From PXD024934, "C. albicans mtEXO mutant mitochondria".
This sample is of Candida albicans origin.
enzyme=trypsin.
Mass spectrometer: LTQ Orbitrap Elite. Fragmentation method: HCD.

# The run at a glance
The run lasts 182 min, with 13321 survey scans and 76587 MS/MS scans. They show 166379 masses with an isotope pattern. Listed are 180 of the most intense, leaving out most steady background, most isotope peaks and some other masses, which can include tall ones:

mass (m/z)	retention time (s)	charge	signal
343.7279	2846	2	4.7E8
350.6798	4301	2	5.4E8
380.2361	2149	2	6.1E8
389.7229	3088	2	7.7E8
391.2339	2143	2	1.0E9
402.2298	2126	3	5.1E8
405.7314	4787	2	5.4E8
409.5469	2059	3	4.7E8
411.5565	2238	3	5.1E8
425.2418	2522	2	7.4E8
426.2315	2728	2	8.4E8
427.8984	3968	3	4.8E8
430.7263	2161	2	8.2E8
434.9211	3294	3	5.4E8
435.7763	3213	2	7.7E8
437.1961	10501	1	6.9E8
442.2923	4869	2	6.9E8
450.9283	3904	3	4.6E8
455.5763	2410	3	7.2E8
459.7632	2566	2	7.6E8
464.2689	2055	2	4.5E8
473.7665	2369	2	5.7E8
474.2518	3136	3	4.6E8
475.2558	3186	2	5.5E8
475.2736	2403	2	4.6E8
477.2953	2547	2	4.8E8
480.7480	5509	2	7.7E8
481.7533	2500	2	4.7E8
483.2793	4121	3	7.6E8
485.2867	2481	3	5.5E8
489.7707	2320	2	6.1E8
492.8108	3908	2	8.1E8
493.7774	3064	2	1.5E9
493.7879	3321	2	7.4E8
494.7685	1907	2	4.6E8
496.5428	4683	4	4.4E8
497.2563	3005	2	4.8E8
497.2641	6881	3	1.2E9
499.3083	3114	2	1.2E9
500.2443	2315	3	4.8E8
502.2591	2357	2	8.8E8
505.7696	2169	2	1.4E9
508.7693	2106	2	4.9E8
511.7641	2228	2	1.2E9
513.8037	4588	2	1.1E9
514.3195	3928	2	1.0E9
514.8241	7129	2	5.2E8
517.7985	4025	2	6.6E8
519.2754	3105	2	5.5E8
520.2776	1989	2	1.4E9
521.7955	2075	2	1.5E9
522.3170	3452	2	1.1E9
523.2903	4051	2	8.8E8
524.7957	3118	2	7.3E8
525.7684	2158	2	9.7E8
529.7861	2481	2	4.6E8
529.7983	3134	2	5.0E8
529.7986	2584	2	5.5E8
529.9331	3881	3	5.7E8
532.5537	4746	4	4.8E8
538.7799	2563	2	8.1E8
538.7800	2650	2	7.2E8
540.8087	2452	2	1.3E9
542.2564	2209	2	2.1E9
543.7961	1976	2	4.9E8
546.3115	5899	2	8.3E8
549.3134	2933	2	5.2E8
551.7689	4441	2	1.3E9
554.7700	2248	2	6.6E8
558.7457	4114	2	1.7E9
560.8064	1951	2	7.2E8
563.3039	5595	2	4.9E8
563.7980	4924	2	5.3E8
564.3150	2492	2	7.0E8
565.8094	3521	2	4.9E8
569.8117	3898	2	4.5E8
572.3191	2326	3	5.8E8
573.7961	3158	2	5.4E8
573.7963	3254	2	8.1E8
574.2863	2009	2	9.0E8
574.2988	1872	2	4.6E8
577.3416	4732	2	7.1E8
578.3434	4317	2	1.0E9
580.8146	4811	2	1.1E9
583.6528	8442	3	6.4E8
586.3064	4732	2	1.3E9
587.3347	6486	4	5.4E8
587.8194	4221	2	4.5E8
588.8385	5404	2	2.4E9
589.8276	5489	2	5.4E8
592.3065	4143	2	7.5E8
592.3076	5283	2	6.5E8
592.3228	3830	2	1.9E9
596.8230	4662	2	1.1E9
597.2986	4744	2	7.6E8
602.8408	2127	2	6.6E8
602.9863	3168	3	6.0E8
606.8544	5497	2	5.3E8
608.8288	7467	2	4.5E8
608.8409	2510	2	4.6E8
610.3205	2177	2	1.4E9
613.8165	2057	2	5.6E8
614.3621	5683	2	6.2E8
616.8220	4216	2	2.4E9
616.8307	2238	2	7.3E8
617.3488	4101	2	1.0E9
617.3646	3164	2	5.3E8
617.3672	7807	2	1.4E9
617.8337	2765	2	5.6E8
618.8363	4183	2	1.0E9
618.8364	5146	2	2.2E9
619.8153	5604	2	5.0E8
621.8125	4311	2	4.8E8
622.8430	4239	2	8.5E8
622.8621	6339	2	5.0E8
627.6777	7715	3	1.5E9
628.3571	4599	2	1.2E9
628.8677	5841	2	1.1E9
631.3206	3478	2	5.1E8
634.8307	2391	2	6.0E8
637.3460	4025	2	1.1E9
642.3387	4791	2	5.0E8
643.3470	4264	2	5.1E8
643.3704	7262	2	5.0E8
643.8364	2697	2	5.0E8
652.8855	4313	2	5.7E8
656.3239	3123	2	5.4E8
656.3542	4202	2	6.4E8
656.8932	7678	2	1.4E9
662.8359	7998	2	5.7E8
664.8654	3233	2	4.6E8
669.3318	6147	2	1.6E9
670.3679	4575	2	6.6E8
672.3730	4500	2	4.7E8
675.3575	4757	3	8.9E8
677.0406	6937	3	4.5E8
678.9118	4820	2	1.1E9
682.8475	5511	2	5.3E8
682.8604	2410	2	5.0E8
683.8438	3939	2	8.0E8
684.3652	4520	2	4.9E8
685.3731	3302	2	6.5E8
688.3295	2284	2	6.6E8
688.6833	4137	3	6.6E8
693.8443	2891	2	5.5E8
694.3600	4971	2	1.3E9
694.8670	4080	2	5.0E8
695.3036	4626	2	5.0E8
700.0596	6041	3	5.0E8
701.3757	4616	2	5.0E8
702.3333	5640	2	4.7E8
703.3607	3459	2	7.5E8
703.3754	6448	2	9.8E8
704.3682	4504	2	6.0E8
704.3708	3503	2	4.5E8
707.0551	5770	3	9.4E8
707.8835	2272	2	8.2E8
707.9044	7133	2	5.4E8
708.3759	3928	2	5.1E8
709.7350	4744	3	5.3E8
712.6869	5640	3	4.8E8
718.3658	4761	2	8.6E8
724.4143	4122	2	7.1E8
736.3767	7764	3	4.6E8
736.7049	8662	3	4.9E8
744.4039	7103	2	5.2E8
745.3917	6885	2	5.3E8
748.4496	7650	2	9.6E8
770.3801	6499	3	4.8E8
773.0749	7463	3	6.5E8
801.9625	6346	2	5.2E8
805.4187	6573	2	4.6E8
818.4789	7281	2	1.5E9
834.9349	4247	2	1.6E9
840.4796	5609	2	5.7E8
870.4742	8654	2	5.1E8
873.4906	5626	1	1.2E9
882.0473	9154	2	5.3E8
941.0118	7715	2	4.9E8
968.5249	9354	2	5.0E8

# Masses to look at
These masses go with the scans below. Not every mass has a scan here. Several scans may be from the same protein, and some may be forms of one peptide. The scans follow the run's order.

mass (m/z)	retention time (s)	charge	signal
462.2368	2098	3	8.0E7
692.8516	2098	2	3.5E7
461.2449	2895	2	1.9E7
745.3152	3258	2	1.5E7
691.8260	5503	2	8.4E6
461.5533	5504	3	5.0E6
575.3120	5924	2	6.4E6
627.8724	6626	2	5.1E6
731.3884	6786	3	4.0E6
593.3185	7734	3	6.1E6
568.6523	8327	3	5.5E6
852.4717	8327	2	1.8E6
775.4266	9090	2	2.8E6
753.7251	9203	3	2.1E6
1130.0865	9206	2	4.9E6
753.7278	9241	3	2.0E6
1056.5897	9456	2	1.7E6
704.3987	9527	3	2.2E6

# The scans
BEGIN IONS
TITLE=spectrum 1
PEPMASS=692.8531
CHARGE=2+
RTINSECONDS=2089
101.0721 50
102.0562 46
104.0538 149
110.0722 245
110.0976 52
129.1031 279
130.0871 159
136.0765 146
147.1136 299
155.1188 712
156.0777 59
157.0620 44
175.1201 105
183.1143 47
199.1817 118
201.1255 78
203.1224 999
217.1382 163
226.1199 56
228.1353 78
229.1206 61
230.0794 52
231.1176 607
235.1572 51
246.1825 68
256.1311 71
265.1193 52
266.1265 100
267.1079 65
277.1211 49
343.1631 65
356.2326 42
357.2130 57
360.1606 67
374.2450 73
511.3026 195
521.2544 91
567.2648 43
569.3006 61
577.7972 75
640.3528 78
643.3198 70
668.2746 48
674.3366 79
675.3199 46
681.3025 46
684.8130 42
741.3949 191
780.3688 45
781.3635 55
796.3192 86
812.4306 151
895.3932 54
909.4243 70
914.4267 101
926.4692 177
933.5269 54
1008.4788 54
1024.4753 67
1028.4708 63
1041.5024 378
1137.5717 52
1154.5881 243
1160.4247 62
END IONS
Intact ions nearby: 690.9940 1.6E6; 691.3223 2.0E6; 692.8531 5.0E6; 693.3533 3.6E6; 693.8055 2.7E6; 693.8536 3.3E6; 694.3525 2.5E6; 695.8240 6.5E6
Suggested sequence: VMIDNATEHQVK
Conf.: almost certain
Source protein: Bifunctional AAA family ATPase chaperone/translocase (CAALFM_CR05970CA, Q5A283)
Ion assignments:
* 147.11 = y1 +K
* 246.18 = y2 +V
* 374.25 = y3 +Q
* 511.30 = y4 +H
* 741.39 = y6 +TE
* 812.43 = y7 +A
* 926.47 = y8 +N
* 1041.50 = y9 +D
* 521.25 = y9++
* 1154.59 = y10 +I
* 577.80 = y10++
* 643.32 = y11++ +M
* 231.12 = b2 +VM
* 129.10 = y1-H2O
* 130.09 = y1-NH3
* 356.23 = y3-H2O
* 357.21 = y3-NH3
* 1024.48 = y9-NH3
* 203.12 = a2
* 201.13 = int(ID-CO)
* 228.14 = int(QV)
* 229.12 = int(ID)
* 230.08 = int(DN)
* 266.13 = int(HQ)
* 267.11 = int(EH)
* 343.16 = int(IDN)
* 360.16 = int(MID)
* 101.07 = Imm-Q
* 102.06 = Imm-E
* 104.05 = Imm-M
* 110.07 = Imm-H

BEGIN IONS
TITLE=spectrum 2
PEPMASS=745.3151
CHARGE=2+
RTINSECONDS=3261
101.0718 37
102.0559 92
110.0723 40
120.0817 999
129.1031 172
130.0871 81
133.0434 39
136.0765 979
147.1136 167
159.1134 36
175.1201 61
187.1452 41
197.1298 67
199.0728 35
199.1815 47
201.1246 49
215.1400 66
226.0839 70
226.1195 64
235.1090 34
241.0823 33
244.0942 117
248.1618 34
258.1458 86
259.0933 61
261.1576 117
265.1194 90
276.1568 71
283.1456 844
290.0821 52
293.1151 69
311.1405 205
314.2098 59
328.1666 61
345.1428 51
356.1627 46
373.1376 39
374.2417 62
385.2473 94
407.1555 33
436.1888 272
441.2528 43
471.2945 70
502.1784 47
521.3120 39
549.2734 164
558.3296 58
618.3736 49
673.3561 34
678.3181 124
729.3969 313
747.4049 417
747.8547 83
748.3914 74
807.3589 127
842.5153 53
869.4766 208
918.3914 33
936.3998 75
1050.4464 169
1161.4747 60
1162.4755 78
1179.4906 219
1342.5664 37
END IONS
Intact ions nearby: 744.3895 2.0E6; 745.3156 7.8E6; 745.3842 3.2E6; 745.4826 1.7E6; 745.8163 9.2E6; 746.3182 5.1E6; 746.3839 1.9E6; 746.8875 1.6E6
Suggested sequence: FYENEEELC(cam)EK
Conf.: almost certain
Source protein: Bifunctional AAA family ATPase chaperone/translocase (CAALFM_CR05970CA, Q5A283)
Ion assignments:
* 147.11 = y1 +K
* 276.16 = y2 +E
* 436.19 = y3 +C(cam)
* 549.27 = y4 +L
* 678.32 = y5 +E
* 807.36 = y6 +E
* 936.40 = y7 +E
* 1050.45 = y8 +N
* 1179.49 = y9 +E
* 311.14 = b2 +FY
* 129.10 = y1-H2O
* 130.09 = y1-NH3
* 258.15 = y2-H2O
* 918.39 = y7-H2O
* 1161.47 = y9-H2O
* 283.15 = a2
* 226.08 = int(EN-H2O)
* 241.08 = int(EE-H2O)
* 244.09 = int(EN)
* 259.09 = int(EE)
* 265.12 = int(YE-CO)
* 290.08 = int(C(cam)E)
* 293.12 = int(YE)
* 373.14 = int(ENE)
* 407.16 = int(YEN)
* 502.18 = int(ENEE)
* 102.06 = Imm-E
* 120.08 = Imm-F
* 133.04 = Imm-C(cam)
* 136.08 = Imm-Y
* 1162.48 = y9-H2O isotope

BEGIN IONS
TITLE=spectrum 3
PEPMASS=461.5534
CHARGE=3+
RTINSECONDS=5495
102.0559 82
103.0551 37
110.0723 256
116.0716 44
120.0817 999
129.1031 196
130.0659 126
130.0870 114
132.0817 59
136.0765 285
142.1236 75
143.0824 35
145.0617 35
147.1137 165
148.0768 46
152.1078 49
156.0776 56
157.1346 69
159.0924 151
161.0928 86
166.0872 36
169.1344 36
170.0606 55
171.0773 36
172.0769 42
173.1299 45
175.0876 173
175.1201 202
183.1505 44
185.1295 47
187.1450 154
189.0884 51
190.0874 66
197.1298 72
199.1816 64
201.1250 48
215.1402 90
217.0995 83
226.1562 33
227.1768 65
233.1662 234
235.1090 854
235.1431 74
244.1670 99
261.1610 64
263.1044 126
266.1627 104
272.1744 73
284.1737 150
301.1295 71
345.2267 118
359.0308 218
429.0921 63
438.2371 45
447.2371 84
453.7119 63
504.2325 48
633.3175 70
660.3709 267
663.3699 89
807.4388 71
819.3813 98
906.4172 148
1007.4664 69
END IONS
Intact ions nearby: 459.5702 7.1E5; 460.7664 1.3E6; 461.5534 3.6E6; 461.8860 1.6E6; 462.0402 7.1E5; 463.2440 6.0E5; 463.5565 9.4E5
Suggested sequence: DFLTSGEWYHK
Conf.: almost certain
Source protein: Bifunctional AAA family ATPase chaperone/translocase (CAALFM_CR05970CA, Q5A283)
Ion assignments:
* 147.11 = y1 +K
* 284.17 = y2 +H
* 447.24 = y3 +Y
* 633.32 = y4 +W
* 819.38 = y6 +GE
* 906.42 = y7 +S
* 453.71 = y7++
* 1007.47 = y8 +T
* 504.23 = y8++
* 263.10 = b2 +DF
* 129.10 = y1-H2O
* 130.09 = y1-NH3
* 266.16 = y2-H2O
* 235.11 = a2
* 145.06 = int(SG)
* 161.09 = int(TS-CO)
* 171.08 = int(TS-H2O)
* 187.15 = int(LT-CO)
* 189.09 = int(TS)
* 197.13 = int(LT-H2O)
* 215.14 = int(LT)
* 233.17 = int(FL-CO)
* 261.16 = int(FL)
* 301.13 = int(YH)
* 102.06 = Imm-E
* 110.07 = Imm-H
* 120.08 = Imm-F
* 136.08 = Imm-Y
* 159.09 = Imm-W

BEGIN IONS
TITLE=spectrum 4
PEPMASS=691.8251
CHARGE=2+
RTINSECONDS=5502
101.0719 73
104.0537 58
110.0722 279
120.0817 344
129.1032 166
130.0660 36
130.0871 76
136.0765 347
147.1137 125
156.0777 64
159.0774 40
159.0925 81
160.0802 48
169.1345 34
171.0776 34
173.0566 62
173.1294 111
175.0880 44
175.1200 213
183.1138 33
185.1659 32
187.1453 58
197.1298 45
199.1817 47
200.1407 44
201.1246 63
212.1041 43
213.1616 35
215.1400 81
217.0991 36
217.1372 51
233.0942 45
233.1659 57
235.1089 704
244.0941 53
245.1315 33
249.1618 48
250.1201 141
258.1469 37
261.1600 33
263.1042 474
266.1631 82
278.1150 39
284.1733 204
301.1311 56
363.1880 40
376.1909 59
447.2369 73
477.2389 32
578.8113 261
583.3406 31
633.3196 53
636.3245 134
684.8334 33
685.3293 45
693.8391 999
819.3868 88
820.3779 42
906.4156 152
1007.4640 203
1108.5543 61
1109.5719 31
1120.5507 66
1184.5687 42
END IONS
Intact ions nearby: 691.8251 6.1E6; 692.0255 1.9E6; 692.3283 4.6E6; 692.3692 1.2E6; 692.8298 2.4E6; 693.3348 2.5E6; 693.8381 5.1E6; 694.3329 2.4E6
The same neutral mass as scan 3, in a different charge state and at about the same time. Recurring here: that scan's b2, y1, y2, y3, y4, y6, y7 and y8.
Suggested sequence: DFLTSGEWYHK
Conf.: almost certain
Source protein: Bifunctional AAA family ATPase chaperone/translocase (CAALFM_CR05970CA, Q5A283)
Ion assignments:
* 147.11 = y1 +K
* 284.17 = y2 +H
* 447.24 = y3 +Y
* 633.32 = y4 +W
* 819.39 = y6 +GE
* 906.42 = y7 +S
* 1007.46 = y8 +T
* 1120.55 = y9 +L
* 263.10 = b2 +DF
* 376.19 = b3 +L
* 477.24 = b4 +T
* 129.10 = y1-H2O
* 130.09 = y1-NH3
* 266.16 = y2-H2O
* 235.11 = a2
* 187.15 = int(LT-CO)
* 197.13 = int(LT-H2O)
* 215.14 = int(LT)
* 233.17 = int(FL-CO)
* 261.16 = int(FL)
* 301.13 = int(YH)
* 110.07 = Imm-H
* 120.08 = Imm-F
* 136.08 = Imm-Y
* 159.09 = Imm-W

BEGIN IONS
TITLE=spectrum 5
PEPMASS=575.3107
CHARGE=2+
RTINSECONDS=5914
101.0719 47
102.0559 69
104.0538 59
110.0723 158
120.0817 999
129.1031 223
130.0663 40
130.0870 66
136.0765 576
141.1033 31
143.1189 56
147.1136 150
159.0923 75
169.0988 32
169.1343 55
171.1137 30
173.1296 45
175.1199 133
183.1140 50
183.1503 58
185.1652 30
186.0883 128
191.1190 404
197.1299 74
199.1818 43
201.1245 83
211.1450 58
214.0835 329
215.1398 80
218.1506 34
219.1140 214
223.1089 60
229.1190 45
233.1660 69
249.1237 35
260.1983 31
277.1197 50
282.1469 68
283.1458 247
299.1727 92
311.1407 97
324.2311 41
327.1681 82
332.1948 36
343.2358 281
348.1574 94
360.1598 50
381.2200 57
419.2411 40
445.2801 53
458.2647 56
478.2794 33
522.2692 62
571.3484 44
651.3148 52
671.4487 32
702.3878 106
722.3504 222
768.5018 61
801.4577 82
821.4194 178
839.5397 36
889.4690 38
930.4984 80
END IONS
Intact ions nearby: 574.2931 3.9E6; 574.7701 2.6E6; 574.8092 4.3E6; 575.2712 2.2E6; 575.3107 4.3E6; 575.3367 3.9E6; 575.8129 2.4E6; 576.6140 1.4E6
Suggested sequence: AFEVMLDPVK via the M+1 peak
Conf.: highly likely
Ion assignments:
* 147.11 = y1 +K
* 343.24 = y3 +PV
* 458.26 = y4 +D
* 571.35 = y5 +L
* 702.39 = y6 +M
* 801.46 = y7 +V
* 930.50 = y8 +E
* 219.11 = b2 +AF
* 348.16 = b3 +E
* 129.10 = y1-H2O
* 130.09 = y1-NH3
* 191.12 = a2
* 360.16 = int(EVM)
* 102.06 = Imm-E
* 104.05 = Imm-M
* 120.08 = Imm-F
Likely co-fragmented peptide: YFAPLIINAK (2+), giving y2 218.15, b2 311.14, y3 332.19, y4 445.28, y6 671.45, y7 768.50, y8 839.54

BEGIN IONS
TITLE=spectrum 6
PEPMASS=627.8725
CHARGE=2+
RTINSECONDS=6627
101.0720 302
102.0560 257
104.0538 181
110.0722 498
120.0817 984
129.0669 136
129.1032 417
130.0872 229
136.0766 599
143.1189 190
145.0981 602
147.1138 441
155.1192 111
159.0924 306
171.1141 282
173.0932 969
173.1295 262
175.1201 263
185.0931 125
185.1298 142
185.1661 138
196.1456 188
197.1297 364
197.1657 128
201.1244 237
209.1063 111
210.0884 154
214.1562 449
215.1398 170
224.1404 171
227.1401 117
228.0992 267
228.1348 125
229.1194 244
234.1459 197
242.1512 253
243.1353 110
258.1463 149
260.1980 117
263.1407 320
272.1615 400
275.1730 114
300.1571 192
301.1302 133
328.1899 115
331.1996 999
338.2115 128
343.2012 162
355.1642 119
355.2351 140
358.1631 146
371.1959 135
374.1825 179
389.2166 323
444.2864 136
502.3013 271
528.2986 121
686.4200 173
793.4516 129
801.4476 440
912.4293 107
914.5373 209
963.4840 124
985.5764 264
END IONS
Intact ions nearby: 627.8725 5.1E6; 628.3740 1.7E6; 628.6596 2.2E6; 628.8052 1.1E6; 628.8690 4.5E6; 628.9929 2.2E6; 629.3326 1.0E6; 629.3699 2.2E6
Suggested sequence: QLLVDLEIPSK
Conf.: almost certain
Source protein: Bifunctional AAA family ATPase chaperone/translocase (CAALFM_CR05970CA, Q5A283)
Ion assignments:
* 147.11 = y1 +K
* 234.15 = y2 +S
* 331.20 = y3 +P
* 444.29 = y4 +I
* 686.42 = y6 +LE
* 801.45 = y7 +D
* 242.15 = b2 +QL
* 355.24 = b3 +L
* 129.10 = y1-H2O
* 130.09 = y1-NH3
* 224.14 = b2-H2O
* 338.21 = b3-NH3
* 793.45 = b7-H2O
* 101.07 = a1
* 214.16 = a2
* 328.19 = int(LVD)
* 358.16 = int(DLE)
* 102.06 = Imm-E
Likely co-fragmented peptide: TAVALDAILNQK (2+), giving b2 173.09, b3 272.16, y2 275.17, b4 343.20, y3 389.22, y4 502.30, y8 914.54, y9 985.58

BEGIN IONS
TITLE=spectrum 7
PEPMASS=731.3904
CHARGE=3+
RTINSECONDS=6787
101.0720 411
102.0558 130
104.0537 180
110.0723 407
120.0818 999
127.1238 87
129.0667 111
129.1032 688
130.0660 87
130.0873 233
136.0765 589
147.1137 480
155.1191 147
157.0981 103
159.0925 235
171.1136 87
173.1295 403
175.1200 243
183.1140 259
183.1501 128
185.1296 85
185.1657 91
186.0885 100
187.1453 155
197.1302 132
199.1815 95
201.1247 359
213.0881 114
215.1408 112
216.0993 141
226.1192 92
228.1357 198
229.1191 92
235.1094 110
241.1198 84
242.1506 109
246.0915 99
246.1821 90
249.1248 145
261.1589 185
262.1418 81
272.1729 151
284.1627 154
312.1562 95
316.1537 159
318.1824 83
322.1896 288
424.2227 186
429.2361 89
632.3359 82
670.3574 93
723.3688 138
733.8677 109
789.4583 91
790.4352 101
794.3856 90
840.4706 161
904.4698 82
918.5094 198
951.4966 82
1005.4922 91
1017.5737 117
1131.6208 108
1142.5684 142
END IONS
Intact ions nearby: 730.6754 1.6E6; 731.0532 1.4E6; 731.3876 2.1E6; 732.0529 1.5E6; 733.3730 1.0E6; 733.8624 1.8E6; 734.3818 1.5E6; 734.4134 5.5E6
Suggested sequence: LNMQHVSTAQLQGLFVYNK via the M+1 peak
Conf.: more likely than not
Source protein: Bifunctional AAA family ATPase chaperone/translocase (CAALFM_CR05970CA, Q5A283), if the peptide is right
Ion assignments:
* 147.11 = y1 +K
* 261.16 = y2 +N
* 424.22 = y3 +Y
* 670.36 = y5 +FV
* 840.47 = y7 +GL
* 228.14 = b2 +LN
* 723.37 = b6
* 129.10 = y1-H2O
* 130.09 = y1-NH3
* 951.50 = y8-NH3
* 632.34 = y11-NH3++
* 318.18 = int(GLF)
* 101.07 = Imm-Q
* 104.05 = Imm-M
* 110.07 = Imm-H
* 120.08 = Imm-F
* 136.08 = Imm-Y

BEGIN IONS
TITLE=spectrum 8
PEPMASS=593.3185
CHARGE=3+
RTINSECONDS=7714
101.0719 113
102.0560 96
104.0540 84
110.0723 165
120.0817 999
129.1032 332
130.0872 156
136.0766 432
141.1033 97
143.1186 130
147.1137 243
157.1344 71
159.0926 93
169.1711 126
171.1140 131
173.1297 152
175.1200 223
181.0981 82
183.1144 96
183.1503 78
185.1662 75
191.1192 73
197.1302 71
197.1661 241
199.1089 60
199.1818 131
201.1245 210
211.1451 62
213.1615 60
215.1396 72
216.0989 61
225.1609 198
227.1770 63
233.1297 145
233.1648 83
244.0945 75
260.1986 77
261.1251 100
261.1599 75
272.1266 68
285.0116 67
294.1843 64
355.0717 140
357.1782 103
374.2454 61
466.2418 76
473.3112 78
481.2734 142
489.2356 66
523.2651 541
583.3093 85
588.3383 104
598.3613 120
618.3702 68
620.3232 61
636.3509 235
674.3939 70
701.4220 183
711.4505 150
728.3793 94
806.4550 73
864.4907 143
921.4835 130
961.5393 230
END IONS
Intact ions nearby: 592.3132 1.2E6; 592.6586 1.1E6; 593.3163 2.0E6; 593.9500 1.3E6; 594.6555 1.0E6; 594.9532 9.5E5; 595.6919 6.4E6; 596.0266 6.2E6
Suggested sequence: none found

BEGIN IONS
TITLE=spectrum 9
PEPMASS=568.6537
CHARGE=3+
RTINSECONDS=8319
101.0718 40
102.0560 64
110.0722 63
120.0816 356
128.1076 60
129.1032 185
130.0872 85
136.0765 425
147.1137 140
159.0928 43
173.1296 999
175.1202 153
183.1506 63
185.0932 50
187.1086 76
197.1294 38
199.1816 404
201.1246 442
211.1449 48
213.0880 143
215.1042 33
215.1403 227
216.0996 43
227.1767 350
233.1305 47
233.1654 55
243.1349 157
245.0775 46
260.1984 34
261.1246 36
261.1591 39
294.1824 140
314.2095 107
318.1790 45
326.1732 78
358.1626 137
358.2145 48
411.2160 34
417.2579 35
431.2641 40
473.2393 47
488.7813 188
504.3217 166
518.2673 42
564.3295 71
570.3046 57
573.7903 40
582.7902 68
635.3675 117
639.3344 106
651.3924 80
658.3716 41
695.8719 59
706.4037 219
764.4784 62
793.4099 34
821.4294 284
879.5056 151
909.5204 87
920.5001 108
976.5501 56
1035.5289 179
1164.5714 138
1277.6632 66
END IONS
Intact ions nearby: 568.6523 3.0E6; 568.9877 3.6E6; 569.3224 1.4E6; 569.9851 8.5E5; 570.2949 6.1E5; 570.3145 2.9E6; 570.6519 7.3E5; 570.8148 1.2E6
Suggested sequence: SILLLEDVDAAFNKR
Conf.: almost certain
Source protein: Bifunctional AAA family ATPase chaperone/translocase (CAALFM_CR05970CA, Q5A283)
Ion assignments:
* 175.12 = y1 +R
* 417.26 = y3 +NK
* 564.33 = y4 +F
* 635.37 = y5 +A
* 706.40 = y6 +A
* 821.43 = y7 +D
* 411.22 = y7++
* 920.50 = y8 +V
* 1035.53 = y9 +D
* 518.27 = y9++
* 1164.57 = y10 +E
* 582.79 = y10++
* 1277.66 = y11 +L
* 639.33 = y11++
* 695.87 = y12++ +L
* 201.12 = b2 +SI
* 314.21 = b3 +L
* 573.79 = y10-H2O++
* 173.13 = a2
* 187.11 = int(DV-CO)
* 199.18 = int(IL-CO)
* 215.10 = int(DV)
* 215.14 = int(LE-CO)
* 227.18 = int(IL)
* 243.13 = int(LE)
* 245.08 = int(ED)
* 358.16 = int(LED)
* 102.06 = Imm-E
* 120.08 = Imm-F

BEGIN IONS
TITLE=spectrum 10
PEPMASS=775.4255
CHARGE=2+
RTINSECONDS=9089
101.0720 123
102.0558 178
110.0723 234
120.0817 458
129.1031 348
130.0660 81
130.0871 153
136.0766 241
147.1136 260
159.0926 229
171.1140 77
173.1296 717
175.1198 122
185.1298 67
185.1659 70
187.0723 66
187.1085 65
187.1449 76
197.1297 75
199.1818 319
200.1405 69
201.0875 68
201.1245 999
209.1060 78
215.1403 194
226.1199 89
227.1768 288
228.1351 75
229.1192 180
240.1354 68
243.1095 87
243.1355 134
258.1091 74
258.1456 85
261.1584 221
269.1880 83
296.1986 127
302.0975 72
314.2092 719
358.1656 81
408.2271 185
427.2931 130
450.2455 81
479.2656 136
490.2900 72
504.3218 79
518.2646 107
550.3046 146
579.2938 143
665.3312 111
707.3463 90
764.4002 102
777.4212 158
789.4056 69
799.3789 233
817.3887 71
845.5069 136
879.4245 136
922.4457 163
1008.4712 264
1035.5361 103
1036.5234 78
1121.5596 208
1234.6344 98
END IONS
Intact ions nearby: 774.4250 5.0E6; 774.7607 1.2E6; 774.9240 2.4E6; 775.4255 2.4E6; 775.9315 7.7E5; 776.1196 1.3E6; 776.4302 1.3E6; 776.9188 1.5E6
Suggested sequence: SILLLEDVDAAFNK via the M+2 peak
Conf.: almost certain
Source protein: Bifunctional AAA family ATPase chaperone/translocase (CAALFM_CR05970CA, Q5A283)
Ion assignments:
* 147.11 = y1 +K
* 261.16 = y2 +N
* 408.23 = y3 +F
* 479.27 = y4 +A
* 550.30 = y5 +A
* 665.33 = y6 +D
* 764.40 = y7 +V
* 879.42 = y8 +D
* 1008.47 = y9 +E
* 1121.56 = y10 +L
* 1234.63 = y11 +L
* 201.12 = b2 +SI
* 314.21 = b3 +L
* 427.29 = b4 +L
* 129.10 = y1-H2O
* 130.09 = y1-NH3
* 296.20 = b3-H2O
* 173.13 = a2
* 187.07 = int(DA)
* 199.18 = int(IL-CO)
* 215.14 = int(LE-CO)
* 227.18 = int(IL)
* 243.14 = int(LE)
* 258.11 = int(DAA)
* 358.17 = int(LED)
* 102.06 = Imm-E
* 120.08 = Imm-F

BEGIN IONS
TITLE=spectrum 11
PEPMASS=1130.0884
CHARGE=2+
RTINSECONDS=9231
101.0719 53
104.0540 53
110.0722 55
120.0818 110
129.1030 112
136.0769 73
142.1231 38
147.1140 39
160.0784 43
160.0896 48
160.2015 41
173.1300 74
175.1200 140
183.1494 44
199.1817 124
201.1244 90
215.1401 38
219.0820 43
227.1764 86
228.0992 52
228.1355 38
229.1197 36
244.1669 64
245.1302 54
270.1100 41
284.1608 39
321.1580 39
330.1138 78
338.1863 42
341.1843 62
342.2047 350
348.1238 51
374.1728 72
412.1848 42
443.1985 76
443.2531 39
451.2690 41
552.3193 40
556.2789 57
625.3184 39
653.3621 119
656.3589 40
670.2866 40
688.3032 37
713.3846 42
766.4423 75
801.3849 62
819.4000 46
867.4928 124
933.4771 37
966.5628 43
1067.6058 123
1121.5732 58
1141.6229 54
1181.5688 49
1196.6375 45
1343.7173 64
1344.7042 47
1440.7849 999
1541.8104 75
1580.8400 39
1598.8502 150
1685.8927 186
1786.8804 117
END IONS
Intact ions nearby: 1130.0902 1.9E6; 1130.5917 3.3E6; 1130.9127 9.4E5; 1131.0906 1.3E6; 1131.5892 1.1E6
Suggested sequence: LLDMTSGTPFETVTLTTLYR
Conf.: almost certain
Source protein: Bifunctional AAA family ATPase chaperone/translocase (CAALFM_CR05970CA, Q5A283)
Ion assignments:
* 175.12 = y1 +R
* 338.19 = y2 +Y
* 451.27 = y3 +L
* 552.32 = y4 +T
* 653.36 = y5 +T
* 766.44 = y6 +L
* 867.49 = y7 +T
* 966.56 = y8 +V
* 1067.61 = y9 +T
* 1196.64 = y10 +E
* 1343.72 = y11 +F
* 1440.78 = y12 +P
* 1541.81 = y13 +T
* 1598.85 = y14 +G
* 1685.89 = y15 +S
* 227.18 = b2 +LL
* 342.20 = b3 +D
* 819.40 = b8
* 321.16 = y2-NH3
* 1580.84 = y14-H2O
* 556.28 = b5-H2O
* 801.38 = b8-H2O
* 199.18 = a2
* 1121.57 = precursor-NH3++
* 173.13 = int(TV-CO)
* 201.12 = int(TV)
* 215.14 = int(TL)
* 229.12 = int(LD)
* 245.13 = int(PF)
* 330.11 = int(DMT-H2O)
* 348.12 = int(DMT)
* 374.17 = int(PFE)
* 104.05 = Imm-M
* 120.08 = Imm-F
* 136.08 = Imm-Y

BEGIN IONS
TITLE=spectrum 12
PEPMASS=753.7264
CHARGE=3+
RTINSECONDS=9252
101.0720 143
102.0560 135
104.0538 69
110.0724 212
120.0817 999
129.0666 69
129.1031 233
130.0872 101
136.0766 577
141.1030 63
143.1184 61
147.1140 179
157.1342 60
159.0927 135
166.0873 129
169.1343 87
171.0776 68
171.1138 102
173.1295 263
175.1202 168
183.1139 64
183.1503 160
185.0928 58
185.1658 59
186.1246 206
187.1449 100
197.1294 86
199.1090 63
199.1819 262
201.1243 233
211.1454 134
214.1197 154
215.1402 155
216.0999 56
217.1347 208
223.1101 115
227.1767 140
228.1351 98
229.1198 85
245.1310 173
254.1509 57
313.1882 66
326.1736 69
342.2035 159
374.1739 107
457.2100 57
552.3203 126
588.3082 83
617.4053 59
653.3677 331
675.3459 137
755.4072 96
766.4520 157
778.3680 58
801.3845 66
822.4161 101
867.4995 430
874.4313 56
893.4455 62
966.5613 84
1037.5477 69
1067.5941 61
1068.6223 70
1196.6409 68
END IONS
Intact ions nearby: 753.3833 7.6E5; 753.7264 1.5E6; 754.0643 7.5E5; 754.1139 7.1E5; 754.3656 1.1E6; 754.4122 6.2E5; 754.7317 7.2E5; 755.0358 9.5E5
The same neutral mass as scan 11, at another charge and at about the same time. Shared peaks include that scan's b3, y1, y4, y5, y6, y7, y8 and y10.
Suggested sequence: LLDMTSGTPFETVTLTTLYR
Conf.: almost certain
Source protein: Bifunctional AAA family ATPase chaperone/translocase (CAALFM_CR05970CA, Q5A283)
Ion assignments:
* 175.12 = y1 +R
* 552.32 = y4 +TLY
* 653.37 = y5 +T
* 766.45 = y6 +L
* 867.50 = y7 +T
* 966.56 = y8 +V
* 1196.64 = y10 +ET
* 227.18 = b2 +LL
* 342.20 = b3 +D
* 801.38 = b8-H2O
* 199.18 = a2
* 171.11 = int(TP-CO)
* 173.13 = int(TV-CO)
* 183.11 = int(TV-H2O)
* 187.14 = int(TL-CO)
* 197.13 = int(TL-H2O)
* 199.11 = int(TP)
* 201.12 = int(TV)
* 215.14 = int(TL)
* 217.13 = int(PF-CO)
* 229.12 = int(LD)
* 245.13 = int(PF)
* 374.17 = int(PFE)
* 102.06 = Imm-E
* 104.05 = Imm-M
* 120.08 = Imm-F
* 136.08 = Imm-Y

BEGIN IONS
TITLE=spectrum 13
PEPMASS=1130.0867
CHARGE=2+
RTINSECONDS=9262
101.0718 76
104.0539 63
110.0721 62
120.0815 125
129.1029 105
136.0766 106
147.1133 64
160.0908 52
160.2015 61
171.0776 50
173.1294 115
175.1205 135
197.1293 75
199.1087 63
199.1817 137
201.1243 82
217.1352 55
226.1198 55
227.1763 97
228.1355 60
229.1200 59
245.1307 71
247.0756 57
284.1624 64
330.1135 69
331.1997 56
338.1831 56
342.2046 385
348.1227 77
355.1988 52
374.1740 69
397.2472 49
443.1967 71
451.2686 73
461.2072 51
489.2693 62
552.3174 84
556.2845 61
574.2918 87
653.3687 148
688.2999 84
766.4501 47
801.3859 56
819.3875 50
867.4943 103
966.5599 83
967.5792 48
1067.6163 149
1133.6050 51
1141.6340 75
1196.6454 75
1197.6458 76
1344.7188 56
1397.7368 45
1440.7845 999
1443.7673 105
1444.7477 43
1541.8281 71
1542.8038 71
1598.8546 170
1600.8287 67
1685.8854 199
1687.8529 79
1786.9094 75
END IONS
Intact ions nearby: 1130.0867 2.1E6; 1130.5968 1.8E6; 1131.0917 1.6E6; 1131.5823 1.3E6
The same neutral mass as scan 12, at another charge and at about the same time. Recurring here: scan 12's b3, y1, y4, y5, y6, y7, y8 and y10.
Suggested sequence: LLDMTSGTPFETVTLTTLYR
Conf.: almost certain
Source protein: Bifunctional AAA family ATPase chaperone/translocase (CAALFM_CR05970CA, Q5A283)
Ion assignments:
* 175.12 = y1 +R
* 338.18 = y2 +Y
* 451.27 = y3 +L
* 552.32 = y4 +T
* 653.37 = y5 +T
* 766.45 = y6 +L
* 867.49 = y7 +T
* 966.56 = y8 +V
* 1067.62 = y9 +T
* 1196.65 = y10 +E
* 1440.78 = y12 +PF
* 1541.83 = y13 +T
* 1598.85 = y14 +G
* 1685.89 = y15 +S
* 1786.91 = y16 +T
* 227.18 = b2 +LL
* 342.20 = b3 +D
* 574.29 = b5 +MT
* 819.39 = b8 +SGT
* 556.28 = b5-H2O
* 801.39 = b8-H2O
* 199.18 = a2
* 173.13 = int(TV-CO)
* 199.11 = int(TP)
* 201.12 = int(TV)
* 217.14 = int(PF-CO)
* 229.12 = int(LD)
* 245.13 = int(PF)
* 247.08 = int(DM)
* 330.11 = int(DMT-H2O)
* 348.12 = int(DMT)
* 374.17 = int(PFE)
* 461.21 = int(LDMT)
* 104.05 = Imm-M
* 120.08 = Imm-F
* 136.08 = Imm-Y
* 1197.65 = y10 isotope

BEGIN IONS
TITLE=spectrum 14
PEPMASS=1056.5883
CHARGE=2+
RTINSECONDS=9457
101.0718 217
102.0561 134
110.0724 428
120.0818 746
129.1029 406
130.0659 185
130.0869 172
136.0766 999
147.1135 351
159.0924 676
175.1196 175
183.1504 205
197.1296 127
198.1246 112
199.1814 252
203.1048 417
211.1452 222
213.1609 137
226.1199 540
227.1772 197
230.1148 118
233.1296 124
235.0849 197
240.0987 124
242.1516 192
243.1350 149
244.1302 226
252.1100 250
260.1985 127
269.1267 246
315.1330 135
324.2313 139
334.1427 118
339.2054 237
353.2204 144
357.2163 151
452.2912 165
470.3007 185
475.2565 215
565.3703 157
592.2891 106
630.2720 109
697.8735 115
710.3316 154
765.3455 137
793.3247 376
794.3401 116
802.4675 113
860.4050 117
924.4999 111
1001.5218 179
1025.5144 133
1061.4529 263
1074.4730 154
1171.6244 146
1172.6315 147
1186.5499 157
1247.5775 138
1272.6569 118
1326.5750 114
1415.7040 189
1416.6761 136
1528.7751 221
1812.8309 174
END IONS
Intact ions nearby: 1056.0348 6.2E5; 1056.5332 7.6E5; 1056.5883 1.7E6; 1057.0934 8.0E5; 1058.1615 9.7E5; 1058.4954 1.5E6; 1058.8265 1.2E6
Suggested sequence: LLGSVILDEGIAENIVNDVK via the M+1 peak
Conf.: highly likely
Source protein: Bifunctional AAA family ATPase chaperone/translocase (CAALFM_CR05970CA, Q5A283)
Ion assignments:
* 147.11 = y1 +K
* 475.26 = y4 +NDV
* 1001.52 = y9
* 1171.62 = y11 +GI
* 1415.70 = y13 +DE
* 1528.78 = y14 +L
* 227.18 = b2 +LL
* 470.30 = b5 +GSV
* 129.10 = y1-H2O
* 130.09 = y1-NH3
* 353.22 = b4-H2O
* 452.29 = b5-H2O
* 565.37 = b6-H2O
* 199.18 = a2
* 102.06 = Imm-E
* 1172.63 = y11 isotope

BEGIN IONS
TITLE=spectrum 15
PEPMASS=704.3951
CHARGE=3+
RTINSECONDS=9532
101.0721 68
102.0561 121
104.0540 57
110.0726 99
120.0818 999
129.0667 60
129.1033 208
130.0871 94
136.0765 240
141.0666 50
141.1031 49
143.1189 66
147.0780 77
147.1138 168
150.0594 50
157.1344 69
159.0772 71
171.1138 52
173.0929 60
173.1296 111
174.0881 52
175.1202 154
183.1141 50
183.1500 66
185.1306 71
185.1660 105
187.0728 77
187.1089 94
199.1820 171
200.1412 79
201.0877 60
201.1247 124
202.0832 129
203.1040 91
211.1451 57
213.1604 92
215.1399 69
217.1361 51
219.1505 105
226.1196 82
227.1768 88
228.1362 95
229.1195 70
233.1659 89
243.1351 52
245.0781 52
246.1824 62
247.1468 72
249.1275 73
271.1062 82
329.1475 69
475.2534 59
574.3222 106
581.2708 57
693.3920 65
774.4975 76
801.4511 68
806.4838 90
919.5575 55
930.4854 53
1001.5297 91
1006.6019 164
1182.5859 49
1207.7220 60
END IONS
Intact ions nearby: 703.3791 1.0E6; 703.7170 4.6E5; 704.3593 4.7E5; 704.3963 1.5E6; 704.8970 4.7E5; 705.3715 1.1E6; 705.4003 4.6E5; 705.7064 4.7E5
Suggested sequence: LLGSVILDEGIAENIVNDVK
Conf.: highly likely
Source protein: Bifunctional AAA family ATPase chaperone/translocase (CAALFM_CR05970CA, Q5A283)
Ion assignments:
* 147.11 = y1 +K
* 246.18 = y2 +V
* 475.25 = y4 +ND
* 574.32 = y5 +V
* 801.45 = y7 +NI
* 930.49 = y8 +E
* 1001.53 = y9 +A
* 227.18 = b2 +LL
* 129.10 = y1-H2O
* 130.09 = y1-NH3
* 199.18 = a2
* 102.06 = Imm-E

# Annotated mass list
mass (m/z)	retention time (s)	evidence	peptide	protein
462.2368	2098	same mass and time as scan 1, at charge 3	VMIDNATEHQVK	Bifunctional AAA family ATPase chaperone/translocase (Q5A283)
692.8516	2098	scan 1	VMIDNATEHQVK	Bifunctional AAA family ATPase chaperone/translocase (Q5A283)
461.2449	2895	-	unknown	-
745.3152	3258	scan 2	FYENEEELC(cam)EK	Bifunctional AAA family ATPase chaperone/translocase (Q5A283)
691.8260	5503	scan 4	DFLTSGEWYHK	Bifunctional AAA family ATPase chaperone/translocase (Q5A283)
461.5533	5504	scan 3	DFLTSGEWYHK	Bifunctional AAA family ATPase chaperone/translocase (Q5A283)
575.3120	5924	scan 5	AFEVMLDPVK via the M+1 peak	-
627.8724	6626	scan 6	QLLVDLEIPSK	Bifunctional AAA family ATPase chaperone/translocase (Q5A283)
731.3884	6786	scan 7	LNMQHVSTAQLQGLFVYNK via the M+1 peak (uncertain)	Bifunctional AAA family ATPase chaperone/translocase (Q5A283), if the peptide is right
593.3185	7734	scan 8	unknown	-
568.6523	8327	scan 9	SILLLEDVDAAFNKR	Bifunctional AAA family ATPase chaperone/translocase (Q5A283)
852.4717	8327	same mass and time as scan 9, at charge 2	SILLLEDVDAAFNKR	Bifunctional AAA family ATPase chaperone/translocase (Q5A283)
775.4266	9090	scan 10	SILLLEDVDAAFNK via the M+2 peak	Bifunctional AAA family ATPase chaperone/translocase (Q5A283)
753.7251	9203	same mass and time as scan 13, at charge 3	LLDMTSGTPFETVTLTTLYR	Bifunctional AAA family ATPase chaperone/translocase (Q5A283)
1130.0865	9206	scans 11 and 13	LLDMTSGTPFETVTLTTLYR	Bifunctional AAA family ATPase chaperone/translocase (Q5A283)
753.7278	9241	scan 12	LLDMTSGTPFETVTLTTLYR	Bifunctional AAA family ATPase chaperone/translocase (Q5A283)
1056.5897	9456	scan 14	LLGSVILDEGIAENIVNDVK via the M+1 peak	Bifunctional AAA family ATPase chaperone/translocase (Q5A283)
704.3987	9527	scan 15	LLGSVILDEGIAENIVNDVK	Bifunctional AAA family ATPase chaperone/translocase (Q5A283)

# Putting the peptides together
- Scans 1, 2, 3, 4, 6, 9, 10, 11, 12, 13, 14 and 15: 8 peptides of Bifunctional AAA family ATPase chaperone/translocase (CAALFM_CR05970CA, Q5A283). These scans cover residues 69-79, 147-166, 211-241, 301-315, 371-382 and 388-398 of its 444 residues. Scan 7 may belong here too.